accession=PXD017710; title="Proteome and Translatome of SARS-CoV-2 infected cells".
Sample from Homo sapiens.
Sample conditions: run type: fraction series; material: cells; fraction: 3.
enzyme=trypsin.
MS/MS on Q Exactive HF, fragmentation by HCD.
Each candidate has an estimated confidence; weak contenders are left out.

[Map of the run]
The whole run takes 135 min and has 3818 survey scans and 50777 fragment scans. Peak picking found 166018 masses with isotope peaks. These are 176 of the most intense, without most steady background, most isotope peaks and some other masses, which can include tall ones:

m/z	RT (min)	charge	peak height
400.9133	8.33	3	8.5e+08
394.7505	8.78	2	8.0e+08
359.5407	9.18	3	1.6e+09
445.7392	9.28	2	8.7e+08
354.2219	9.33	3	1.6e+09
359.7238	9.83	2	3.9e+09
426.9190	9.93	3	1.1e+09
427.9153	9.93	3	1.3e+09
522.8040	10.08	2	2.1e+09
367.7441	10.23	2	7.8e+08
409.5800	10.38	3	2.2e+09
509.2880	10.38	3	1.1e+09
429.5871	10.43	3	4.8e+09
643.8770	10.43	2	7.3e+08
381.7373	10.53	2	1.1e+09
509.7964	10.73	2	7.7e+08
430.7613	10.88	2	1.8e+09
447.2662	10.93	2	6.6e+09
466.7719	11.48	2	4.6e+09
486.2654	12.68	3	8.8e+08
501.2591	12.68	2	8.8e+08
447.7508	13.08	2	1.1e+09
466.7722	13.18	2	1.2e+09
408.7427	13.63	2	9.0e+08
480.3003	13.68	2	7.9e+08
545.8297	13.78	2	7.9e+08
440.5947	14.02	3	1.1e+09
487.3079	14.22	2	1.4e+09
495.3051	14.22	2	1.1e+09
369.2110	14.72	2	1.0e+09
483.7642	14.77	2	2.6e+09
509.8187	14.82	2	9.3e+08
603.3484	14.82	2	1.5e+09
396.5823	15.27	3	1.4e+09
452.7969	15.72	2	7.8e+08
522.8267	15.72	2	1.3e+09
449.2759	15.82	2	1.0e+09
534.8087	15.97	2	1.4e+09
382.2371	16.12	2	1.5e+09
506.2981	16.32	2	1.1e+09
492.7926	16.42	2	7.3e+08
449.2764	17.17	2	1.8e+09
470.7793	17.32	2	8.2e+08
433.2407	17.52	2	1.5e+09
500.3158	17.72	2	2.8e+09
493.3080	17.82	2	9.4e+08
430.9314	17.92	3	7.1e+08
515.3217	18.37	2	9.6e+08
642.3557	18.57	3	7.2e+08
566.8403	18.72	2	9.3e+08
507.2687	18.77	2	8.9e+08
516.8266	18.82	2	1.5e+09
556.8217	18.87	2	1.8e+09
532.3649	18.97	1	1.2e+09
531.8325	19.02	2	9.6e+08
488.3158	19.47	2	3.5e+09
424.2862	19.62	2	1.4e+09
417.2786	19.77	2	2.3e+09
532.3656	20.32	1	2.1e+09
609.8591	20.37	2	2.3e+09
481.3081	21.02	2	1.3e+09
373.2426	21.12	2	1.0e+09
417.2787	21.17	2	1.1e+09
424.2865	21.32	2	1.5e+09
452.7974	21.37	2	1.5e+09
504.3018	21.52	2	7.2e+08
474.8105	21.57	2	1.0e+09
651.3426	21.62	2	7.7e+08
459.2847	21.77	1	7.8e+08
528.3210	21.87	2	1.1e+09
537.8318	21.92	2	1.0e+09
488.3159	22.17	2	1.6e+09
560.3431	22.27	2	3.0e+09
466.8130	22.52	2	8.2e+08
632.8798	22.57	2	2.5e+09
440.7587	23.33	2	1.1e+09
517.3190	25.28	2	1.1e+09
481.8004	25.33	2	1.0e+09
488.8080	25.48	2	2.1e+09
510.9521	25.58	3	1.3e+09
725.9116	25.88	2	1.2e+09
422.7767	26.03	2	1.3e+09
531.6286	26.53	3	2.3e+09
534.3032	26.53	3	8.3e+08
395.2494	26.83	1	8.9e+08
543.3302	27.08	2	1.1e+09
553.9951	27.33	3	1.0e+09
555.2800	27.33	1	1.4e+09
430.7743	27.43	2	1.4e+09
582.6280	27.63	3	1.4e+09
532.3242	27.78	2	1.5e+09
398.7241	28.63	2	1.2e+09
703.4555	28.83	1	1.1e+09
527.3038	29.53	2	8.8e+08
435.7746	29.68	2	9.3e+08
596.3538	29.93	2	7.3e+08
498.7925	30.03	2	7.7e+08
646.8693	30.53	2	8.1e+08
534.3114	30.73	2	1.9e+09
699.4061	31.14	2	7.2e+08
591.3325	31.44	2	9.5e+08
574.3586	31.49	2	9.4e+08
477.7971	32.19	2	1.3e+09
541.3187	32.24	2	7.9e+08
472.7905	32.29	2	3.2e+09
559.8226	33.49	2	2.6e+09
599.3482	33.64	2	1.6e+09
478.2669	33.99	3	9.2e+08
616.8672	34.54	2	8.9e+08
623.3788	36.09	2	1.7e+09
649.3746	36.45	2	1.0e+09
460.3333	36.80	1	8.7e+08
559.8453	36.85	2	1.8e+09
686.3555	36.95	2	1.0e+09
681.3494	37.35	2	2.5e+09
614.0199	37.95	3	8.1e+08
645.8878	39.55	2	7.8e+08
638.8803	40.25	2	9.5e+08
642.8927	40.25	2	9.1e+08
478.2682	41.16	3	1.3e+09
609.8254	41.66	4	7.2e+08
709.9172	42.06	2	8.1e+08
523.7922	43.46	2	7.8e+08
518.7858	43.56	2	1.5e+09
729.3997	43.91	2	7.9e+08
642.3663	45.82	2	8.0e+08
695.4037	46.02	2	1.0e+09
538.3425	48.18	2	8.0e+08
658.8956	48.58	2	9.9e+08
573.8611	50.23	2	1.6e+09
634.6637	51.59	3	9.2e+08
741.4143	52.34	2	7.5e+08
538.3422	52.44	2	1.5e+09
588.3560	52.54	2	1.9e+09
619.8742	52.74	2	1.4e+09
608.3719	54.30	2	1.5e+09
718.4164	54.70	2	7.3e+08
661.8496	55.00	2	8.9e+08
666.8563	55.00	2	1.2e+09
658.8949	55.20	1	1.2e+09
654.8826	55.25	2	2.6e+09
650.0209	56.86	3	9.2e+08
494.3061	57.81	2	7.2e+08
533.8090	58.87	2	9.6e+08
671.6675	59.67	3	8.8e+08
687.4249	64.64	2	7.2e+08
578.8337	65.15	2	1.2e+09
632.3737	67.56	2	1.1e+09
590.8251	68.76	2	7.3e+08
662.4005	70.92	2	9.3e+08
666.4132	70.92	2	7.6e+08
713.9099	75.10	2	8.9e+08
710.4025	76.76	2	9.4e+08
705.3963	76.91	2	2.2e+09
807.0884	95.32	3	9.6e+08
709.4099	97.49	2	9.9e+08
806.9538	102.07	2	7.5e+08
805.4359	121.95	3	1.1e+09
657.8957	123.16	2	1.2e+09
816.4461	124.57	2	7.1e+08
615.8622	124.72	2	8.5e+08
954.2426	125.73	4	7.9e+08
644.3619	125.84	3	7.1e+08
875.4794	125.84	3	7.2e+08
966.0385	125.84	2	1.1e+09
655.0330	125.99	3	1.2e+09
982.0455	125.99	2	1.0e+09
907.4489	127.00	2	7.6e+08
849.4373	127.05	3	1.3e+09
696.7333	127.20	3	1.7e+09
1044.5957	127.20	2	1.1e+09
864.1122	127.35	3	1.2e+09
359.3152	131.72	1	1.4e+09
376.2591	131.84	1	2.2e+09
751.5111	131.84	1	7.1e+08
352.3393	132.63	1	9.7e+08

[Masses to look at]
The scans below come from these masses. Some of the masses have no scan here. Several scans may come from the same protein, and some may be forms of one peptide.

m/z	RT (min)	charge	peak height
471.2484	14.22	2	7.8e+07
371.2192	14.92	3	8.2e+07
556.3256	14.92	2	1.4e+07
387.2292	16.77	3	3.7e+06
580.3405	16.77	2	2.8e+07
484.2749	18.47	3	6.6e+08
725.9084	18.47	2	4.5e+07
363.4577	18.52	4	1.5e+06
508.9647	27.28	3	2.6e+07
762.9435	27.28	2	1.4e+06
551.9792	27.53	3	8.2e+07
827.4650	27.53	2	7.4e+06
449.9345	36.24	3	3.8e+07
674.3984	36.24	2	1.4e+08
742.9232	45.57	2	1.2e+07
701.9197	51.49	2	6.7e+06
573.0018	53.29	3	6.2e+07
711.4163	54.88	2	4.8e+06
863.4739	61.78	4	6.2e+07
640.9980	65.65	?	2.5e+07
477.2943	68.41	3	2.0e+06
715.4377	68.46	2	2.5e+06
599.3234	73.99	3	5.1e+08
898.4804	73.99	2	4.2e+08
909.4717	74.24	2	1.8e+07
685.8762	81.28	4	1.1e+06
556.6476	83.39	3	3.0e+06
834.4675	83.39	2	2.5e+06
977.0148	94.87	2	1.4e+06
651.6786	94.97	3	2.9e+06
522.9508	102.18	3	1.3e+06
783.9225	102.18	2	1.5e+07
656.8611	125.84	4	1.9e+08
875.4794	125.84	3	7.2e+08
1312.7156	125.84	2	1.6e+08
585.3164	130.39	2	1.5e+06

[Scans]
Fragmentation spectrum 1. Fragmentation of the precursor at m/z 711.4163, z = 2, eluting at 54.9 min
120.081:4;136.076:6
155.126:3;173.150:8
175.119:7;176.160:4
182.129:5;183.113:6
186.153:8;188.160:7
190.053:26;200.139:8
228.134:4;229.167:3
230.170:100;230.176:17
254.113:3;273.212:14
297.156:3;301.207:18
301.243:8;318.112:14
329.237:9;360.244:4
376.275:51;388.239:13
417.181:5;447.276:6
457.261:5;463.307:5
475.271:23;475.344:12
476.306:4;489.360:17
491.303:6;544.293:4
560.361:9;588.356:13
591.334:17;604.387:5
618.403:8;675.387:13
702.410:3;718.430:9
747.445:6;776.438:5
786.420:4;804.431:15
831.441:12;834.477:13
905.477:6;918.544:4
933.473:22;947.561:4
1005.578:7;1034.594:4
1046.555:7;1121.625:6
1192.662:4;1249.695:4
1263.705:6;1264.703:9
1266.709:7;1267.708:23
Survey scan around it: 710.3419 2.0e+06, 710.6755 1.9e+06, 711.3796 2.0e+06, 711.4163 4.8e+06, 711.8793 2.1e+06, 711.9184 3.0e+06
Shortlist:
* [+229.1629]-ASSLSEELK[+229.1629] (prob. 99%)
What each peak is:
mz,ion
230.170,tag ion
376.275,y1
475.271,b3
933.473,b7
301.207,b1
489.360,y2
804.431,b6
273.212,a1
834.477,y5
388.239,b2
588.356,b4
675.387,b5
560.361,a4
618.403,y3
1046.555,b8
1121.625,y8
447.276,a3
905.477,a7
747.445,y4
776.438,a6
457.261,b3-H2O
360.244,a2
1034.594,y7
947.561,y6
786.420,b6-H2O
702.410,precursor-H2O++

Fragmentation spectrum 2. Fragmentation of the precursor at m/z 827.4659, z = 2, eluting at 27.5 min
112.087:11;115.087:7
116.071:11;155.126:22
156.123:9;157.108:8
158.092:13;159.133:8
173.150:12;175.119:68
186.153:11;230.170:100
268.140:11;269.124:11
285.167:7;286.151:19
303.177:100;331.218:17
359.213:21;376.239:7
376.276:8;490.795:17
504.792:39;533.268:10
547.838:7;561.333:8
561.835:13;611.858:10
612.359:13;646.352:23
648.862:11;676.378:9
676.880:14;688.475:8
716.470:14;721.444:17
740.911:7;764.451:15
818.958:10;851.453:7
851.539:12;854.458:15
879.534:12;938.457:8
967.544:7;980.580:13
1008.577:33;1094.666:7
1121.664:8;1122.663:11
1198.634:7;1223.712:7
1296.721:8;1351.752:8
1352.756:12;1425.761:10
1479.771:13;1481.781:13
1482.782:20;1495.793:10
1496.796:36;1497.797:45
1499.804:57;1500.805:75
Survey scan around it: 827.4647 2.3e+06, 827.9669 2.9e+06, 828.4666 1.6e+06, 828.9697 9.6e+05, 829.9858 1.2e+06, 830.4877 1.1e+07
Shortlist:
* [+229.1629]-EK[+229.1629]YEITEQR (prob. 99%)
What each peak is:
mz,ion
303.177,y2
230.170,tag ion
175.119,y1
504.792,b4++
1008.577,b4
646.352,y5
359.213,b1
286.151,y2-NH3
331.218,a1
716.470,b2
980.580,a4
158.092,y1-NH3
612.359,b6++ 13C
879.534,b3
1352.756,b7 13C
851.539,a3
112.087,imm(R-NH3)
1122.663,b5 13C
611.858,b6++
533.268,y4
818.958,precursor-NH3++
676.378,b7++
561.333,b5++
938.457,y7
688.475,a2
1121.664,b5
1351.752,b7
157.108,y1-H2O
285.167,y2-H2O

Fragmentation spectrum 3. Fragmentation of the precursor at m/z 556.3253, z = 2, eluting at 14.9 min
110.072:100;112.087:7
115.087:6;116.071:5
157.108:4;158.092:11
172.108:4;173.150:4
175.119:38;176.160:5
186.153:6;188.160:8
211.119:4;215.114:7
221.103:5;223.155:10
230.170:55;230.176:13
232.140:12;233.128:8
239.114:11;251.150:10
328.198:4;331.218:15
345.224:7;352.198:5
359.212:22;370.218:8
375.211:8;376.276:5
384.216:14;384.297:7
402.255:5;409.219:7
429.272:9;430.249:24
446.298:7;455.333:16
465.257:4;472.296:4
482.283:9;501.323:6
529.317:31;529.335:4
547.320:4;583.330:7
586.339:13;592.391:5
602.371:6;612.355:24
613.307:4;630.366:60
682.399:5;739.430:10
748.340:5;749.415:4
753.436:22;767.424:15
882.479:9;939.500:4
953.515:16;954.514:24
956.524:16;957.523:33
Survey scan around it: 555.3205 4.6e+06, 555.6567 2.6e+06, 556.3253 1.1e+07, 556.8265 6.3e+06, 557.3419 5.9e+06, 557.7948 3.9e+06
Shortlist:
* [+229.1629]-EAVTHIGR (prob. 99%)
What each peak is:
mz,ion
110.072,imm(H)
630.366,b4
230.170,tag ion
175.119,y1
529.317,b3
612.355,b4-H2O
430.249,b2
359.212,b1
753.436,y7
767.424,b5
331.218,a1
384.216,b5++
232.140,y2
158.092,y1-NH3
239.114,internal TH
739.430,a5
251.150,internal HI
223.155,internal HI-CO
482.283,y4
375.211,b5-H2O++
345.224,y3
583.330,y5
112.087,imm(R-NH3)
409.219,internal AVTH
215.114,y2-NH3
501.323,a3
602.371,a4
221.103,internal TH-H2O
352.198,internal THI
402.255,a2
682.399,y6
328.198,y3-NH3
465.257,y4-NH3
157.108,y1-H2O
749.415,b5-H2O
211.119,internal TH-CO
547.320,precursor-H2O++

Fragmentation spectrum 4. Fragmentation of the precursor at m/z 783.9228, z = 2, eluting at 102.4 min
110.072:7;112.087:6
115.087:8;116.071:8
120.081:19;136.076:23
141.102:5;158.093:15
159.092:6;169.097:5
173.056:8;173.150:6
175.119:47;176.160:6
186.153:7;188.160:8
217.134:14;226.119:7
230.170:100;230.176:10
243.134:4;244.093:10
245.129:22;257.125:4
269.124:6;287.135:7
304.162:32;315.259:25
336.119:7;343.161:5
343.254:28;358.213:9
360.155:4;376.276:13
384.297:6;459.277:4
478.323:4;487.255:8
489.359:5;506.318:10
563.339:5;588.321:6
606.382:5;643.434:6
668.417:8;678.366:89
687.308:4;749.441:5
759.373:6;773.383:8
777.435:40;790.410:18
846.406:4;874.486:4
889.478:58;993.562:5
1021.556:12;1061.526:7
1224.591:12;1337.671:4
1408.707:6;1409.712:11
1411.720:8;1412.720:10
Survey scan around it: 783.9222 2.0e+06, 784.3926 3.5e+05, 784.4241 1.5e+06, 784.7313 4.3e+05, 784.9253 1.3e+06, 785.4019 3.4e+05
Shortlist:
* [+229.1629]-LYGDVPFIEER (prob. 99%)
What each peak is:
mz,ion
230.170,tag ion
678.366,b4
889.478,y7
175.119,y1
777.435,b5
304.162,y2
343.254,b1
315.259,a1
136.076,imm(Y)
245.129,internal PF
120.081,imm(F)
790.410,y6
158.093,y1-NH3
217.134,internal PF-CO
1021.556,b7
1224.591,y10
506.318,b2
358.213,internal PFI
487.255,internal PFIE
173.056,internal GD
773.383,y6-NH3
287.135,y2-NH3
336.119,internal YGD
1061.526,y9
112.087,imm(R-NH3)
749.441,a5
563.339,b3
993.562,a7
478.323,a2
243.134,internal IE
874.486,b6

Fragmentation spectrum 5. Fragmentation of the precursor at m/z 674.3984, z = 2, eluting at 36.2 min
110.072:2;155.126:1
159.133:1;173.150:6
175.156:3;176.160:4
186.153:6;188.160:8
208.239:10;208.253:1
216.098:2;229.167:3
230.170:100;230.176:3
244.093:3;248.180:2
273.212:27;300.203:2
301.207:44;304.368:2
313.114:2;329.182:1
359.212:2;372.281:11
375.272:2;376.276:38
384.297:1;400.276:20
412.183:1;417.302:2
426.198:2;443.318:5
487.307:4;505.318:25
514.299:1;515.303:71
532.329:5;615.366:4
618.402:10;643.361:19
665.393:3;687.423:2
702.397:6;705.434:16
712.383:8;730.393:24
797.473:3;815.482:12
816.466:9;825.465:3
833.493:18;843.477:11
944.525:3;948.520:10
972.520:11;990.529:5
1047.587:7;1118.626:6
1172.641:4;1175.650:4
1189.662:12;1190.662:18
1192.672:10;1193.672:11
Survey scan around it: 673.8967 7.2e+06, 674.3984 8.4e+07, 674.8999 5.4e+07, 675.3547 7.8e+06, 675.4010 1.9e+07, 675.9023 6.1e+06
Shortlist:
* [+229.1629]-AVDQSIEK[+229.1629] (prob. 99%)
What each peak is:
mz,ion
230.170,tag ion
515.303,b3
301.207,b1
376.276,y1
273.212,a1
505.318,y2
730.393,b5
400.276,b2
643.361,b4
833.493,y5
705.434,y4
815.482,y5-H2O
372.281,a2
972.520,b7
843.477,b6
618.402,y3
948.520,y6
816.466,y5-NH3
712.383,b5-H2O
1047.587,y7
702.397,a5
487.307,a3
615.366,a4
825.465,b6-H2O
665.393,precursor-H2O++
944.525,a7
244.093,internal DQ
687.423,y4-H2O
216.098,internal QS
329.182,internal QSI

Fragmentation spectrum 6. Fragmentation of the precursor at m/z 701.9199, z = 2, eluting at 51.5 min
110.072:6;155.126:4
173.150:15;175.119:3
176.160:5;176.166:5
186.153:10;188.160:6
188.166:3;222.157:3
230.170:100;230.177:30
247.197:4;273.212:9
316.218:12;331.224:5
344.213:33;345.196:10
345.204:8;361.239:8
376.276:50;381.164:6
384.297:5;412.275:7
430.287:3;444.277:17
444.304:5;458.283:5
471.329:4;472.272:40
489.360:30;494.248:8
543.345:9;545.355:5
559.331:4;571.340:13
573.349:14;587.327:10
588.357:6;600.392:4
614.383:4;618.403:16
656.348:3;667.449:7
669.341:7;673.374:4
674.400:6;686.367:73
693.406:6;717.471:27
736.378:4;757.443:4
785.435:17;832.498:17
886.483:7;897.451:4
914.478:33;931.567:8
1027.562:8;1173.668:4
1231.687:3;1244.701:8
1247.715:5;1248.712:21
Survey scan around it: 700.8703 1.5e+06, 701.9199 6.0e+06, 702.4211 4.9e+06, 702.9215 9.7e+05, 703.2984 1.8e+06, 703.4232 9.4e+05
Shortlist:
* [+229.1629]-NQVDVEIK[+229.1629] (prob. 99%)
What each peak is:
mz,ion
230.170,tag ion
686.367,b4
376.276,y1
472.272,b2
344.213,b1
914.478,b6
489.360,y2
717.471,y4
785.435,b5
444.277,a2
832.498,y5
618.403,y3
571.340,b3
316.218,a1
543.345,a3
1027.562,b7
931.567,y6
669.341,b4-NH3
886.483,a6
693.406,precursor-NH3++
897.451,b6-NH3
600.392,y3-H2O
757.443,a5

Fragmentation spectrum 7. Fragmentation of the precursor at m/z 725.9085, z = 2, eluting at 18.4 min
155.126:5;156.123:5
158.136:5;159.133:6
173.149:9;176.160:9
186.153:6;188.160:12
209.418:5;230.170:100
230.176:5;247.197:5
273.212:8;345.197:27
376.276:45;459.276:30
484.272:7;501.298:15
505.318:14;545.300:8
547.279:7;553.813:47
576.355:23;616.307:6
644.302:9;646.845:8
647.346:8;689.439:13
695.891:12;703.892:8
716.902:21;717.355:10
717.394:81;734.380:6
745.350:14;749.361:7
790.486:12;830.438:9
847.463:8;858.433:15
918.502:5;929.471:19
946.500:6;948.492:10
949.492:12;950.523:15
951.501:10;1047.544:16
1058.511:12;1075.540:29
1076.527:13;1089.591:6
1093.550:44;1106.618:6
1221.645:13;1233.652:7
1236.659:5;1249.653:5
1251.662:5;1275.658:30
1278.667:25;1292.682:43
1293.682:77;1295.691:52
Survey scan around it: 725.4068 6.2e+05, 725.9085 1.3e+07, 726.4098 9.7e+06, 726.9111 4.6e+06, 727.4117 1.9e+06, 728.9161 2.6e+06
Shortlist:
* [+229.1629]-DRC[+57.0215]TLAEK[+229.1629] (prob. 99%)
What each peak is:
mz,ion
230.170,tag ion
717.394,precursor-NH3++
553.813,y7++
376.276,y1
1075.540,b7
345.197,b1
576.355,y3
716.902,precursor-H2O++
929.471,b6-NH3
1047.544,a7
858.433,b5-NH3
501.298,b2
950.523,y6
745.350,b4-NH3
505.318,y2
689.439,y4
790.486,y5
1058.511,b7-NH3
644.302,b3-NH3
545.300,y7-NH3++
484.272,b2-NH3
946.500,b6
1106.618,y7
1089.591,y7-NH3
918.502,a6

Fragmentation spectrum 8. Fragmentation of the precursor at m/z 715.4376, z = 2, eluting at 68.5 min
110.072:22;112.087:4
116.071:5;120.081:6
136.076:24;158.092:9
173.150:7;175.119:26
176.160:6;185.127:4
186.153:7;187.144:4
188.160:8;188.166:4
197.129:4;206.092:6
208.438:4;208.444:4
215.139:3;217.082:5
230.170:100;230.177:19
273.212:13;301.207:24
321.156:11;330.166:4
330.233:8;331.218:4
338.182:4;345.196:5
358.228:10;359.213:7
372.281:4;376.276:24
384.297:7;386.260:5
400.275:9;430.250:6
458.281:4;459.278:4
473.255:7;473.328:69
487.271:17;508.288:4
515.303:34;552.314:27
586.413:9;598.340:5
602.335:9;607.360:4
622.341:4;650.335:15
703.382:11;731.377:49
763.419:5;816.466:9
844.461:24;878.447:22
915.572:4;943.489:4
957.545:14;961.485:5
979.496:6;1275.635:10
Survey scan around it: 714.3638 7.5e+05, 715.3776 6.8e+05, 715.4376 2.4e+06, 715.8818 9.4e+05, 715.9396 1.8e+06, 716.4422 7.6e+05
Shortlist:
* [+229.1629]-AVDSQ[+0.9840]ILPK[+229.1629] (prob. 99%)
What each peak is:
mz,ion
230.170,tag ion
473.328,y2
731.377,b5
515.303,b3
844.461,b6
376.276,y1
301.207,b1
957.545,b7
273.212,a1
703.382,a5
602.335,b4
586.413,y3
400.275,b2
816.466,a6
330.166,internal SQ[+0.9840]I
372.281,a2
915.572,y6

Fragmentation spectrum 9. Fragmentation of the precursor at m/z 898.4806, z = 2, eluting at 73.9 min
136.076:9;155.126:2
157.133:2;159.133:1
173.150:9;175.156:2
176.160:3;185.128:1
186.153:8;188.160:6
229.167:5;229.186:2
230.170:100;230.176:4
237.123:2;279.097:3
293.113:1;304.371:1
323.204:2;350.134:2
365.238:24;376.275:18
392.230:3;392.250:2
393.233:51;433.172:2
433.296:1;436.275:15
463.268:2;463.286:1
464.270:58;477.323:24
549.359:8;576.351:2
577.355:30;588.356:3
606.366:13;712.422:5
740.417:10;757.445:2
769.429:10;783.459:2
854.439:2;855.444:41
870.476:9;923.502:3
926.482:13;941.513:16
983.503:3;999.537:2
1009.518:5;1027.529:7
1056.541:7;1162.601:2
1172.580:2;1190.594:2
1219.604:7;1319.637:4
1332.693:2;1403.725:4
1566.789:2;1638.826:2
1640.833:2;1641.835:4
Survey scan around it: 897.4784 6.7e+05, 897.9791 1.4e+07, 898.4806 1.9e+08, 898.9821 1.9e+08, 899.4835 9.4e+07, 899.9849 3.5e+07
Shortlist:
* [+229.1629]-YALYDATYETK[+229.1629] (prob. 99%)
What each peak is:
mz,ion
230.170,tag ion
464.270,b2
393.233,b1
855.444,b5
577.355,b3
477.323,y2
365.238,a1
376.275,y1
941.513,y6
436.275,a2
606.366,y3
926.482,b6
740.417,b4
769.429,y4
136.076,imm(Y)
870.476,y5
549.359,a3
1056.541,y7
1027.529,b7
1219.604,y8
712.422,a4
1009.518,b7-H2O
1319.637,b9
1403.725,y10
923.502,y6-H2O
279.097,internal YD
588.356,y3-H2O
1172.580,b8-H2O
1332.693,y9
157.133,internal AL-CO
999.537,a7
1190.594,b8
1162.601,a8
350.134,internal YDA
293.113,internal YE
185.128,internal AL

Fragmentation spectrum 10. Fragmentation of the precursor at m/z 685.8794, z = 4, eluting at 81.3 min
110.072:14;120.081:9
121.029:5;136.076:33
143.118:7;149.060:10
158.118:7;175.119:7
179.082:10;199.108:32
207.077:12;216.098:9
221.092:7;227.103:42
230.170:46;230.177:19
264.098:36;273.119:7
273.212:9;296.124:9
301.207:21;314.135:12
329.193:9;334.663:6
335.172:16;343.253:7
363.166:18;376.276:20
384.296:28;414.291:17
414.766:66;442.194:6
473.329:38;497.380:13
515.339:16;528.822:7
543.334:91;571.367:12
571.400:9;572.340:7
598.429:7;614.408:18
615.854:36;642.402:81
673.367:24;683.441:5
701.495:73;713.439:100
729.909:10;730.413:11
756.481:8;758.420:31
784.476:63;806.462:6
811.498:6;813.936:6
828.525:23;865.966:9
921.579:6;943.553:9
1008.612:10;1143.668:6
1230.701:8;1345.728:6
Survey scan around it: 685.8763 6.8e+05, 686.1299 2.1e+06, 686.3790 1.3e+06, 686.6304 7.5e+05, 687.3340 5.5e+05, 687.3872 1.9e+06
Shortlist:
* [+229.1629]-ALEVAAPESQGLDSSLDGAARPK[+229.1629] (prob. 99%)
What each peak is:
mz,ion
713.439,b5
543.334,b3
642.402,b4
414.766,y6++
784.476,b6
230.170,tag ion
227.103,internal PE
473.329,y2
615.854,y10++
199.108,internal PE-CO
758.420,y13++
673.367,y11++
828.525,y6
301.207,b1
376.276,y1
614.408,a4
414.291,b2
515.339,a3
314.135,internal PES
730.413,y12++ 13C
729.909,y12++
296.124,internal PES-H2O
216.098,internal SQ
943.553,y7
865.966,y15++
273.212,a1
1230.701,y10
756.481,a6
572.340,y9++
273.119,internal SQG
528.822,y8++
813.936,y14-NH3++
1143.668,y9
1345.728,y11
811.498,y6-NH3
442.194,internal PESQ
683.441,y4-NH3

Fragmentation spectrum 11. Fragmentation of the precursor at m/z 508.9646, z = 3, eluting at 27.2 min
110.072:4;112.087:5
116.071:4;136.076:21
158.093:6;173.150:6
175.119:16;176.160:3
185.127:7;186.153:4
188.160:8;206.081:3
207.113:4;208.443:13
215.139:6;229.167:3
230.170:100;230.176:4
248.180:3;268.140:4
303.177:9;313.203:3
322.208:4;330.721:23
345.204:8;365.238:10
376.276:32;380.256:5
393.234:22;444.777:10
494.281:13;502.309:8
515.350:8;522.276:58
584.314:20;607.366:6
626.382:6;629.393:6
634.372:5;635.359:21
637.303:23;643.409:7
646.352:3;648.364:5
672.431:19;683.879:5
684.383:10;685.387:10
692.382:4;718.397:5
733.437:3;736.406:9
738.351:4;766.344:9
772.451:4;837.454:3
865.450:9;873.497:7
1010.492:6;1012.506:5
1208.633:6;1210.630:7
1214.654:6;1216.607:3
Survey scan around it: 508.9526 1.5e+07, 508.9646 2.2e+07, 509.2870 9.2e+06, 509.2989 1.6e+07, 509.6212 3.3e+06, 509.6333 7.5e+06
Shortlist:
* [+229.1629]-YEITEQRK[+229.1629] (prob. 99%)
What each peak is:
mz,ion
230.170,tag ion
522.276,b2
376.276,y1
330.721,y3++
393.234,b1
635.359,b3
136.076,imm(Y)
494.281,a2
365.238,a1
865.450,b5
736.406,b4
515.350,y2-NH3
502.309,y6++
643.409,y3-NH3
873.497,y5-NH3
607.366,a3
718.397,b4-H2O
112.087,imm(R-NH3)
322.208,y3-NH3++
772.451,y4-NH3
837.454,a5

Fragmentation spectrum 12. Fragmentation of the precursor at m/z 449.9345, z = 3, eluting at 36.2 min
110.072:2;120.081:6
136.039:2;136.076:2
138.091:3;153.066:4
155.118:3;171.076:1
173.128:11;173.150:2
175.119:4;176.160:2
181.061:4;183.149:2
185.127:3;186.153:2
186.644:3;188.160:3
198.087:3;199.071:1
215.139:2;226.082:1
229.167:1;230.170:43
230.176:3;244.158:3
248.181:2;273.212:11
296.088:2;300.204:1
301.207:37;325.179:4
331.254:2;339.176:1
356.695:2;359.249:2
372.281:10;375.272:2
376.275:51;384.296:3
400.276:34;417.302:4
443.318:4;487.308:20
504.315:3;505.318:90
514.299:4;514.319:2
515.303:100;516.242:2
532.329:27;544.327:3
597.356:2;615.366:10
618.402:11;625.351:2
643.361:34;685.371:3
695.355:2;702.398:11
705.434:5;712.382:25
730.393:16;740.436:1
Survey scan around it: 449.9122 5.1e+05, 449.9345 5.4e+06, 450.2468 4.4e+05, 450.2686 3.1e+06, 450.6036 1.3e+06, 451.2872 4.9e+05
Same neutral mass as scan 5, at another charge and at about the same time. Recurring here: scan 5's b2, b3, b4, b5, y1, y2, y3 and y4.
Shortlist:
* [+229.1629]-AVDQSIEK[+229.1629] (prob. 99%)
What each peak is:
mz,ion
515.303,b3
505.318,y2
376.275,y1
230.170,tag ion
301.207,b1
643.361,b4
400.276,b2
712.382,b5-H2O
487.308,a3
730.393,b5
618.402,y3
702.398,a5
273.212,a1
372.281,a2
615.366,a4
705.434,y4
244.158,y2-H2O++
359.249,y1-NH3
625.351,b4-H2O

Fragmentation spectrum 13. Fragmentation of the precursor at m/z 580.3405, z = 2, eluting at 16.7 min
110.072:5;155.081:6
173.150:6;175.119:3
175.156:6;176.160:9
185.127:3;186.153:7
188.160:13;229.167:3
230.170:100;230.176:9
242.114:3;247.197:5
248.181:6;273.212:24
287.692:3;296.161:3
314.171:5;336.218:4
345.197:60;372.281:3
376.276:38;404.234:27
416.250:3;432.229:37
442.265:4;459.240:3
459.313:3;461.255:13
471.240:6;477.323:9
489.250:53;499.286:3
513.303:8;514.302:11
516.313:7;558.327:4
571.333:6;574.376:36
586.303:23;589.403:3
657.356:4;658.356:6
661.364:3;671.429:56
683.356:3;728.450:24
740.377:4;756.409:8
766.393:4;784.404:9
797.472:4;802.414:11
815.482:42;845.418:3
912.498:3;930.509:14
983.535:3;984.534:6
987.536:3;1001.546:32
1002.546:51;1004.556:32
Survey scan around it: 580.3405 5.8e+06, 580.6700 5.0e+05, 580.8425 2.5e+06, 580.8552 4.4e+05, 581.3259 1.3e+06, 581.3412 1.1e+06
Shortlist:
* [+229.1629]-DSGPPTK[+229.1629] (prob. 99%)
What each peak is:
mz,ion
230.170,tag ion
345.197,b1
671.429,y4
489.250,b3
815.482,y6
376.276,y1
432.229,b2
574.376,y3
404.234,a2
728.450,y5
586.303,b4
461.255,a3
784.404,b6
477.323,y2
756.409,a6
471.240,b3-H2O
155.081,internal GP
571.333,precursor-H2O++
336.218,y4++
766.393,b6-H2O
797.472,y6-H2O
683.356,b5
459.313,y2-H2O
296.161,internal PPT
242.114,internal SGP

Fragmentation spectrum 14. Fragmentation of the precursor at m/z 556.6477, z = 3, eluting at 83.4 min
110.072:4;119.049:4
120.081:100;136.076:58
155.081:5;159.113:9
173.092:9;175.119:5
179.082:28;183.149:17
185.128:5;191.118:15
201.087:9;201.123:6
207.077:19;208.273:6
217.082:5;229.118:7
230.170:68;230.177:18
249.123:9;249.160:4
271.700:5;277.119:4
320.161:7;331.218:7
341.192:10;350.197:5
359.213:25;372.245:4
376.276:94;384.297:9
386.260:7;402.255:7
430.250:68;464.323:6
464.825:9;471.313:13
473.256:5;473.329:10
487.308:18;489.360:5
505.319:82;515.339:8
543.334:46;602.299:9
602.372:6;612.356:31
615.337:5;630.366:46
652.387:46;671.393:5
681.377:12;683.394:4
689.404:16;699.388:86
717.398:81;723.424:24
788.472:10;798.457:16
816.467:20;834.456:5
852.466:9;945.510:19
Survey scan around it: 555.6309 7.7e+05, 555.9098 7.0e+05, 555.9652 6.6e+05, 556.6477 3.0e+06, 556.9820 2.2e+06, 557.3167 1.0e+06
Shortlist:
* [+229.1629]-EALSSVEAFEK[+229.1629] (prob. 99%)
What each peak is:
mz,ion
120.081,imm(F)
376.276,y1
699.388,b5-H2O
505.319,y2
717.398,b5
430.250,b2
230.170,tag ion
543.334,b3
652.387,y3
630.366,b4
612.356,b4-H2O
359.213,b1
723.424,y4
816.467,b6
945.510,b7
487.308,y2-H2O
689.404,a5
798.457,b6-H2O
788.472,a6
249.123,internal FE-CO
173.092,internal EA-CO
852.466,y5
201.087,internal EA
515.339,a3
229.118,internal VE
402.255,a2
331.218,a1
602.372,a4
201.123,internal LS
185.128,internal AL
834.456,y5-H2O
277.119,internal FE

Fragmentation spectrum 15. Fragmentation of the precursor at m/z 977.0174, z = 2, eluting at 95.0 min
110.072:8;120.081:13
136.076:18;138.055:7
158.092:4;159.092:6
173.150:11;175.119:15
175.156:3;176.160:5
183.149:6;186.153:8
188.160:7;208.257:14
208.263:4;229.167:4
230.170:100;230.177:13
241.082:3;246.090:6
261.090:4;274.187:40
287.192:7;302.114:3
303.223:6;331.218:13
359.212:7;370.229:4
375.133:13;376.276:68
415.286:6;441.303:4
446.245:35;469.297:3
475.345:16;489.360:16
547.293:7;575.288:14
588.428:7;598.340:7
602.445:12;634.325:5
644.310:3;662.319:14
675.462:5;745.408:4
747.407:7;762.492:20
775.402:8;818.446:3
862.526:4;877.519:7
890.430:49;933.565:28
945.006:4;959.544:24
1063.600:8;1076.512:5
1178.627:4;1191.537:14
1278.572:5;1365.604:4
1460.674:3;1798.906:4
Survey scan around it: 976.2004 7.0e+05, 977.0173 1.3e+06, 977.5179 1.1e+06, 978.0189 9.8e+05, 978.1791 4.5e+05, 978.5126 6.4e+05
Shortlist:
* [+229.1629]-TDESLDWDSSLVK[+229.1629] (prob. 99%)
What each peak is:
mz,ion
230.170,tag ion
376.276,y1
890.430,b6
446.245,b2
762.492,y5
475.345,y2
662.319,b4
575.288,b3
1191.537,b8
331.218,b1
775.402,b5
1063.600,y7
547.293,a3
747.407,a5
588.428,y3
877.519,y6
303.223,a1
159.092,imm(W)
634.325,a4
1278.572,b9
675.462,y4
1076.512,b7
1178.627,y8
1365.604,b10
1460.674,b11-H2O
644.310,b4-H2O
302.114,internal DW

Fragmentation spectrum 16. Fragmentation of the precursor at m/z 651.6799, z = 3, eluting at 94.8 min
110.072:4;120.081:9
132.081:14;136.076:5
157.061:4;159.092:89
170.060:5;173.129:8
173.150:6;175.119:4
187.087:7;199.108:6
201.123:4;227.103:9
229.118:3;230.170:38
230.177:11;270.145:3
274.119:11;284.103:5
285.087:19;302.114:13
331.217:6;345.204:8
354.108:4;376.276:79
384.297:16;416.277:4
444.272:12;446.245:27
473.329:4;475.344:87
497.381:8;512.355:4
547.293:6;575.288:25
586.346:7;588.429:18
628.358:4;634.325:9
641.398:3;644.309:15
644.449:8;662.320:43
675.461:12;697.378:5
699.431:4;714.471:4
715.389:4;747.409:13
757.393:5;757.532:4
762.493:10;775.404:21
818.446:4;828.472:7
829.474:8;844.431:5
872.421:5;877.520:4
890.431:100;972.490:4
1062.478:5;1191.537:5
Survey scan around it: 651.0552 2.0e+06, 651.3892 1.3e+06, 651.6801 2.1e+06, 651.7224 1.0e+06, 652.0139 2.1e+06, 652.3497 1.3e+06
The same neutral mass as scan 15, in a different charge state and at about the same time. Shared peaks include scan 15's b6, b8, y1, y2, y3, y4, y5 and y6.
Shortlist:
* [+229.1629]-TDESLDWDSSLVK[+229.1629] (prob. 99%)
What each peak is:
mz,ion
890.431,b6
159.092,imm(W)
475.344,y2
376.276,y1
662.320,b4
230.170,tag ion
446.245,b2
575.288,b3
775.404,b5
588.429,y3
644.309,b4-H2O
302.114,internal DW
747.409,a5
675.461,y4
274.119,internal DW-CO
762.493,y5
634.325,a4
173.129,internal SL-CO
547.293,a3
331.217,b1
1191.537,b8
872.421,b6-H2O
757.393,b5-H2O
877.520,y6
201.123,internal SL
229.118,internal LD

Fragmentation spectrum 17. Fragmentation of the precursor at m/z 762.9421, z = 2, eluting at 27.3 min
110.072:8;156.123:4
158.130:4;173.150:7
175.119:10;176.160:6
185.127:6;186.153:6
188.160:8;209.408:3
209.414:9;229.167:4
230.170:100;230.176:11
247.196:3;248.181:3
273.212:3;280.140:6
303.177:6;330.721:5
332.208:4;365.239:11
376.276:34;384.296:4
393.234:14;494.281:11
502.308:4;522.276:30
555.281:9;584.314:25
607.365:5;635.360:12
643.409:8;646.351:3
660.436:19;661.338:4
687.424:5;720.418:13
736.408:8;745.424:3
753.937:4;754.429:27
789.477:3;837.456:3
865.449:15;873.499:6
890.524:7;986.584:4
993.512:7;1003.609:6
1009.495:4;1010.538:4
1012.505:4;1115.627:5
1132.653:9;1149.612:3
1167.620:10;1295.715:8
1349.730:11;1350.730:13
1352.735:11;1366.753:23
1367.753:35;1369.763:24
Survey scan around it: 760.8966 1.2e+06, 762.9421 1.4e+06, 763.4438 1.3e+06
The same neutral mass as scan 11, at another charge and at about the same time. Shared peaks include that scan's b1, b2, b3, b4, b5, y1 and y6++.
Shortlist:
* [+229.1629]-YEITEQRK[+229.1629] (prob. 99%)
What each peak is:
mz,ion
230.170,tag ion
376.276,y1
522.276,b2
754.429,precursor-NH3++
660.436,y3
865.449,b5
393.234,b1
635.360,b3
365.239,a1
494.281,a2
1132.653,y7
736.408,b4
643.409,y3-NH3
890.524,y5
993.512,b6
1003.609,y6
873.499,y5-NH3
1115.627,y7-NH3
607.365,a3
986.584,y6-NH3
502.308,y6++
753.937,precursor-H2O++
837.456,a5
789.477,y4
1149.612,b7

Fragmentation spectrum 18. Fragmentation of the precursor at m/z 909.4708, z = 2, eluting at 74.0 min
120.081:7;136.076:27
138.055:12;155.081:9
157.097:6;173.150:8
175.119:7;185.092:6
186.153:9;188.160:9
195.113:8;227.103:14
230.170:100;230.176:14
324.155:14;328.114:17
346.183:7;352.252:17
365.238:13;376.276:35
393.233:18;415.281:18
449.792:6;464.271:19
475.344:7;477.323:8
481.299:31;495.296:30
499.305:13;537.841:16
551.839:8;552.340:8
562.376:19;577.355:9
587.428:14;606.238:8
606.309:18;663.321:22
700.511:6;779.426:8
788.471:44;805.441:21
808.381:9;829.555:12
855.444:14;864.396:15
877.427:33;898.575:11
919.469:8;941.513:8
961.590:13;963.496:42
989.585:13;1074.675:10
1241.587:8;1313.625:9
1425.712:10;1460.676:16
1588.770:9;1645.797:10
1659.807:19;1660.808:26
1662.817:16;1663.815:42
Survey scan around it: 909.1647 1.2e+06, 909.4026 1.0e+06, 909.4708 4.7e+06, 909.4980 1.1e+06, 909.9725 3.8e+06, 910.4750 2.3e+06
Against scan 9, the neutral mass is about 21.98 Da heavier. Recurring here: scan 9's b1, b2, b3, b5, y1 and y2. Moved by the same mass: scan 9's y6 to 963.496, y8 to 1241.587, y10 to 1425.712.
Shortlist:
* [+229.1629]-YALYDATYETK[+229.1629] plus a sodium ion in place of a proton (+21.982 Da), site not determined (prob. 90%)
What each peak is:
mz,ion
230.170,tag ion
963.496,y6
376.276,y1
136.076,imm(Y)
464.271,b2
393.233,b1
855.444,b5
365.238,a1
1425.712,y10
577.355,b3
477.323,y2
1241.587,y8

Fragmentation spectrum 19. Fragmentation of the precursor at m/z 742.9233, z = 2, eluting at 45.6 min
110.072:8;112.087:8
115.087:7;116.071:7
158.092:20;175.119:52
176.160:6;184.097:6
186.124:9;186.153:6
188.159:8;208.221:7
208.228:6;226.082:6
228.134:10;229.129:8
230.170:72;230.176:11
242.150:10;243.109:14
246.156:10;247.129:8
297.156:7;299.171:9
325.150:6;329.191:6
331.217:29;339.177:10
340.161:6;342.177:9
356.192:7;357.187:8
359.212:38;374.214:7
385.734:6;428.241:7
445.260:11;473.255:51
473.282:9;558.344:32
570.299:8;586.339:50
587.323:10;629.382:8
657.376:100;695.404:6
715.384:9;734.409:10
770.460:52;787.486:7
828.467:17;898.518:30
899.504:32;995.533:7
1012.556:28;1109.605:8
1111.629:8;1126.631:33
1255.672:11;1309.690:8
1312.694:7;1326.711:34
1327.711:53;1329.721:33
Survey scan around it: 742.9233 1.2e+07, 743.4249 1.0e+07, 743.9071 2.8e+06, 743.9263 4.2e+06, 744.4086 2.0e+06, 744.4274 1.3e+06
Shortlist:
* [+229.1629]-ENLALQNVQAR (prob. 99%)
What each peak is:
mz,ion
657.376,b4
230.170,tag ion
770.460,b5
175.119,y1
473.255,b2
586.339,b3
359.212,b1
1126.631,y10
558.344,a3
899.504,y8
898.518,b6
331.217,a1
1012.556,b7
158.092,y1-NH3
828.467,y7
243.109,internal QN
445.260,a2
228.134,internal NL
734.409,precursor-NH3++
242.150,internal LQ
587.323,y5
246.156,y2
342.177,internal QNV
715.384,y6
299.171,internal NLA
473.282,y4
629.382,a4
357.187,y3-NH3
1111.629,b8
570.299,y5-NH3
229.129,y2-NH3
112.087,imm(R-NH3)
1109.605,y10-NH3
995.533,b7-NH3
374.214,y3
356.192,internal LQN

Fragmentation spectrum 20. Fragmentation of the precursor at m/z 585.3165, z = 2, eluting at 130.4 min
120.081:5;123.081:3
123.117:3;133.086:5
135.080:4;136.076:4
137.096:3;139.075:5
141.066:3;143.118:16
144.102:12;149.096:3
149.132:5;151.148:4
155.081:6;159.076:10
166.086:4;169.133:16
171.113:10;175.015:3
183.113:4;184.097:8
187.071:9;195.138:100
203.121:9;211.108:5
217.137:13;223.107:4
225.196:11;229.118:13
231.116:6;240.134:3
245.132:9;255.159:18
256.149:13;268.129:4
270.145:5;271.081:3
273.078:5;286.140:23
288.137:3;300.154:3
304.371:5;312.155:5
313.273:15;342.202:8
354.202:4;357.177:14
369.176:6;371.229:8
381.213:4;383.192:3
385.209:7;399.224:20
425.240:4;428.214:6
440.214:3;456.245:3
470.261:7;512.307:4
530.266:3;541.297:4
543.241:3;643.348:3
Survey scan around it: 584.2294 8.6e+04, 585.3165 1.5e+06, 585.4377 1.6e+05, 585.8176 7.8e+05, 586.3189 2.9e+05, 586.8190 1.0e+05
Shortlist: not identified

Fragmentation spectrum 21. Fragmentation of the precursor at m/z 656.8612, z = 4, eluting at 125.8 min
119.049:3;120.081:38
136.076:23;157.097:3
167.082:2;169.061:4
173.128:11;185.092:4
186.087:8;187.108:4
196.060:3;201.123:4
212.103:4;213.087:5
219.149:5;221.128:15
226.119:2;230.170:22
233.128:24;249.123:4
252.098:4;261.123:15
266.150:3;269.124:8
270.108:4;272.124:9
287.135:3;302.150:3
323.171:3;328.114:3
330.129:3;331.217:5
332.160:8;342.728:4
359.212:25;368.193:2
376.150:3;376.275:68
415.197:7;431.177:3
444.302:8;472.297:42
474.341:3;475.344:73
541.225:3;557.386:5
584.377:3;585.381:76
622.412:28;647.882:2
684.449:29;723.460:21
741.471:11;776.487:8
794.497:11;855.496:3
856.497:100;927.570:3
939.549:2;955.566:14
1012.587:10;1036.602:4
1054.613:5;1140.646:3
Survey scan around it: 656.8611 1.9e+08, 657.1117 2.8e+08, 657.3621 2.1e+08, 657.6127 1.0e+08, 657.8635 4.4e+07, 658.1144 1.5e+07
Shortlist:
* [+229.1629]-EILVGDVGQTVDDPYATFVK[+229.1629] (prob. 99%)
What each peak is:
mz,ion
856.497,b6
585.381,b3
475.344,y2
376.275,y1
472.297,b2
120.081,imm(F)
684.449,b4
622.412,y3
359.212,b1
233.128,internal PY-CO
136.076,imm(Y)
230.170,tag ion
723.460,y4
221.128,internal TF-CO
261.123,internal PY
955.566,b7
794.497,y5
741.471,b5
173.128,internal TV-CO
1012.587,b8
272.124,internal VGD
269.124,internal GQT-H2O
776.487,y5-H2O
444.302,a2
186.087,internal GQ
332.160,internal PYA
213.087,internal DP
557.386,a3
1054.613,y7
331.217,a1
201.123,internal TV
249.123,internal TF
1036.602,y7-H2O
185.092,internal DP-CO
328.114,internal DDP
287.135,internal GQT
376.150,internal DPY
927.570,a7
330.129,internal VDD
157.097,internal VG
1140.646,b9
431.177,internal TVDD
939.549,y6-H2O

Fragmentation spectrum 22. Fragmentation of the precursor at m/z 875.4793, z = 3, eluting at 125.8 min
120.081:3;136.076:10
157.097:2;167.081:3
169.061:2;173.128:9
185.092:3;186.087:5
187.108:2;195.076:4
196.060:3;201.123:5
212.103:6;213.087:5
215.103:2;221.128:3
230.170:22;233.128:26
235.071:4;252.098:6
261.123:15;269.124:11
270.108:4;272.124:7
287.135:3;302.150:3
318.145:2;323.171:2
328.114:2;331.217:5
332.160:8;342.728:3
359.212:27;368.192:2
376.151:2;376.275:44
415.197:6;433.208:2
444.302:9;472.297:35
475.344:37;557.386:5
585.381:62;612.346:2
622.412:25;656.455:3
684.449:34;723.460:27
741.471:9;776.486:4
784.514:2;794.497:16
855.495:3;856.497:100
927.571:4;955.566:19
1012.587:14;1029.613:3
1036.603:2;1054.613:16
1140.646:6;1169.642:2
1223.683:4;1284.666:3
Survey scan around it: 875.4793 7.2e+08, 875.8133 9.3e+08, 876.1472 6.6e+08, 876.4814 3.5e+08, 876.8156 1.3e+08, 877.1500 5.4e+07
Same neutral mass as scan 21, at another charge and at about the same time. Recurring here: scan 21's b8, b9, y1, y2, y3, y4, y5 and y7.
Shortlist:
* [+229.1629]-EILVGDVGQTVDDPYATFVK[+229.1629] (prob. 99%)
What each peak is:
mz,ion
856.497,b6
585.381,b3
376.275,y1
475.344,y2
472.297,b2
684.449,b4
723.460,y4
359.212,b1
233.128,internal PY-CO
622.412,y3
230.170,tag ion
955.566,b7
794.497,y5
1054.613,y7
261.123,internal PY
1012.587,b8
269.124,internal GQT-H2O
136.076,imm(Y)
741.471,b5
444.302,a2
173.128,internal TV-CO
332.160,internal PYA
272.124,internal VGD
1140.646,b9
213.087,internal DP
331.217,a1
186.087,internal GQ
201.123,internal TV
557.386,a3
927.571,a7
1223.683,b10-H2O
776.486,y5-H2O
120.081,imm(F)
185.092,internal DP-CO
287.135,internal GQT
1284.666,y9
656.455,a4
157.097,internal VG
1036.603,y7-H2O
1169.642,y8
376.151,internal DPY
328.114,internal DDP
433.208,internal PYAT
187.108,internal DV-CO
215.103,internal DV

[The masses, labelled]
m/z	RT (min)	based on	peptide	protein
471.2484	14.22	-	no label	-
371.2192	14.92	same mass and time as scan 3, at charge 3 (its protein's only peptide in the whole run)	[+229.1629]-EAVTHIGR	EIF4E (rests on one peptide)
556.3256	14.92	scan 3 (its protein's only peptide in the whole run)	[+229.1629]-EAVTHIGR	EIF4E (rests on one peptide)
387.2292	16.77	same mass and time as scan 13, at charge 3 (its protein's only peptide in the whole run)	[+229.1629]-DSGPPTK[+229.1629]	NUCKS1 (rests on one peptide)
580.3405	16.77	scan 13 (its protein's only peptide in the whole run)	[+229.1629]-DSGPPTK[+229.1629]	NUCKS1 (rests on one peptide)
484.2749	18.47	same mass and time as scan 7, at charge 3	[+229.1629]-DRC[+57.0215]TLAEK[+229.1629]	CFL1
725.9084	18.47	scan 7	[+229.1629]-DRC[+57.0215]TLAEK[+229.1629]	CFL1
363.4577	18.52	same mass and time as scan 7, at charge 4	[+229.1629]-DRC[+57.0215]TLAEK[+229.1629]	CFL1
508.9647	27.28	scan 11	[+229.1629]-YEITEQRK[+229.1629]	RPL6
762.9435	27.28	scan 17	[+229.1629]-YEITEQRK[+229.1629]	RPL6
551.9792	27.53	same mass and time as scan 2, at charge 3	[+229.1629]-EK[+229.1629]YEITEQR	RPL6
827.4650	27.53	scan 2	[+229.1629]-EK[+229.1629]YEITEQR	RPL6
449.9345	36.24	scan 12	[+229.1629]-AVDQSIEK[+229.1629]	SCARB2
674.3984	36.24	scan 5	[+229.1629]-AVDQSIEK[+229.1629]	SCARB2
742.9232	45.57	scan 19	[+229.1629]-ENLALQNVQAR	NADSYN1
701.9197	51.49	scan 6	[+229.1629]-NQVDVEIK[+229.1629]	RACGAP1
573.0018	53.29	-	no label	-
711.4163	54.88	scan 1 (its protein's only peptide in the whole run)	[+229.1629]-ASSLSEELK[+229.1629]	DSN1 (rests on one peptide)
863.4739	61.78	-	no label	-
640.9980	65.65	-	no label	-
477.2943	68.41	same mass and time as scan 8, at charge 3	[+229.1629]-AVDSQ[+0.9840]ILPK[+229.1629]	RPL6
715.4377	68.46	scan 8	[+229.1629]-AVDSQ[+0.9840]ILPK[+229.1629]	RPL6
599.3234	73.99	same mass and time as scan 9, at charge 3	[+229.1629]-YALYDATYETK[+229.1629]	CFL1 (or a close relative)
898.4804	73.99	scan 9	[+229.1629]-YALYDATYETK[+229.1629]	CFL1 (or a close relative)
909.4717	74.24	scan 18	[+229.1629]-YALYDATYETK[+229.1629] with a sodium ion in place of a proton (+21.982 Da) (unlocalised)	CFL1 (or a close relative)
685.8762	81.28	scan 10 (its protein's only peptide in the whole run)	[+229.1629]-ALEVAAPESQGLDSSLDGAARPK[+229.1629]	SP6 (rests on one peptide)
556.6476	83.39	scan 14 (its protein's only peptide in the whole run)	[+229.1629]-EALSSVEAFEK[+229.1629]	TRAPPC10 (rests on one peptide)
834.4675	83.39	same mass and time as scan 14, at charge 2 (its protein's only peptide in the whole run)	[+229.1629]-EALSSVEAFEK[+229.1629]	TRAPPC10 (rests on one peptide)
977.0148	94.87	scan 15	[+229.1629]-TDESLDWDSSLVK[+229.1629]	RACGAP1
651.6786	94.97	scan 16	[+229.1629]-TDESLDWDSSLVK[+229.1629]	RACGAP1
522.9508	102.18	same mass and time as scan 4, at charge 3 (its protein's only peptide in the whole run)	[+229.1629]-LYGDVPFIEER	CTPS2 (rests on one peptide)
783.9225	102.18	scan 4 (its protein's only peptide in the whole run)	[+229.1629]-LYGDVPFIEER	CTPS2 (rests on one peptide)
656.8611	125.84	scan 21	[+229.1629]-EILVGDVGQTVDDPYATFVK[+229.1629]	CFL1
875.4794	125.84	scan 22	[+229.1629]-EILVGDVGQTVDDPYATFVK[+229.1629]	CFL1
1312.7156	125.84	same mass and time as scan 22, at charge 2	[+229.1629]-EILVGDVGQTVDDPYATFVK[+229.1629]	CFL1
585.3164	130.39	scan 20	no label	-

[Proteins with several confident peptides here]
- Scans 2, 8, 11 and 17: 3 peptides of Large ribosomal subunit protein eL6 (RPL6, Q02878). These scans cover residues 238-247 and 252-260 of its 288 residues.
- Scans 6, 15 and 16: 2 peptides of Rac GTPase-activating protein 1 (RACGAP1, Q9H0H5). These scans cover residues 77-84 and 161-173 of its 632 residues.
- Scans 7, 9, 18, 21 and 22: 3 peptides of Cofilin-1 (CFL1, P23528). These scans cover residues 54-73, 82-92 and 145-152 of its 166 residues. 1 of the peptides could also come from a close relative.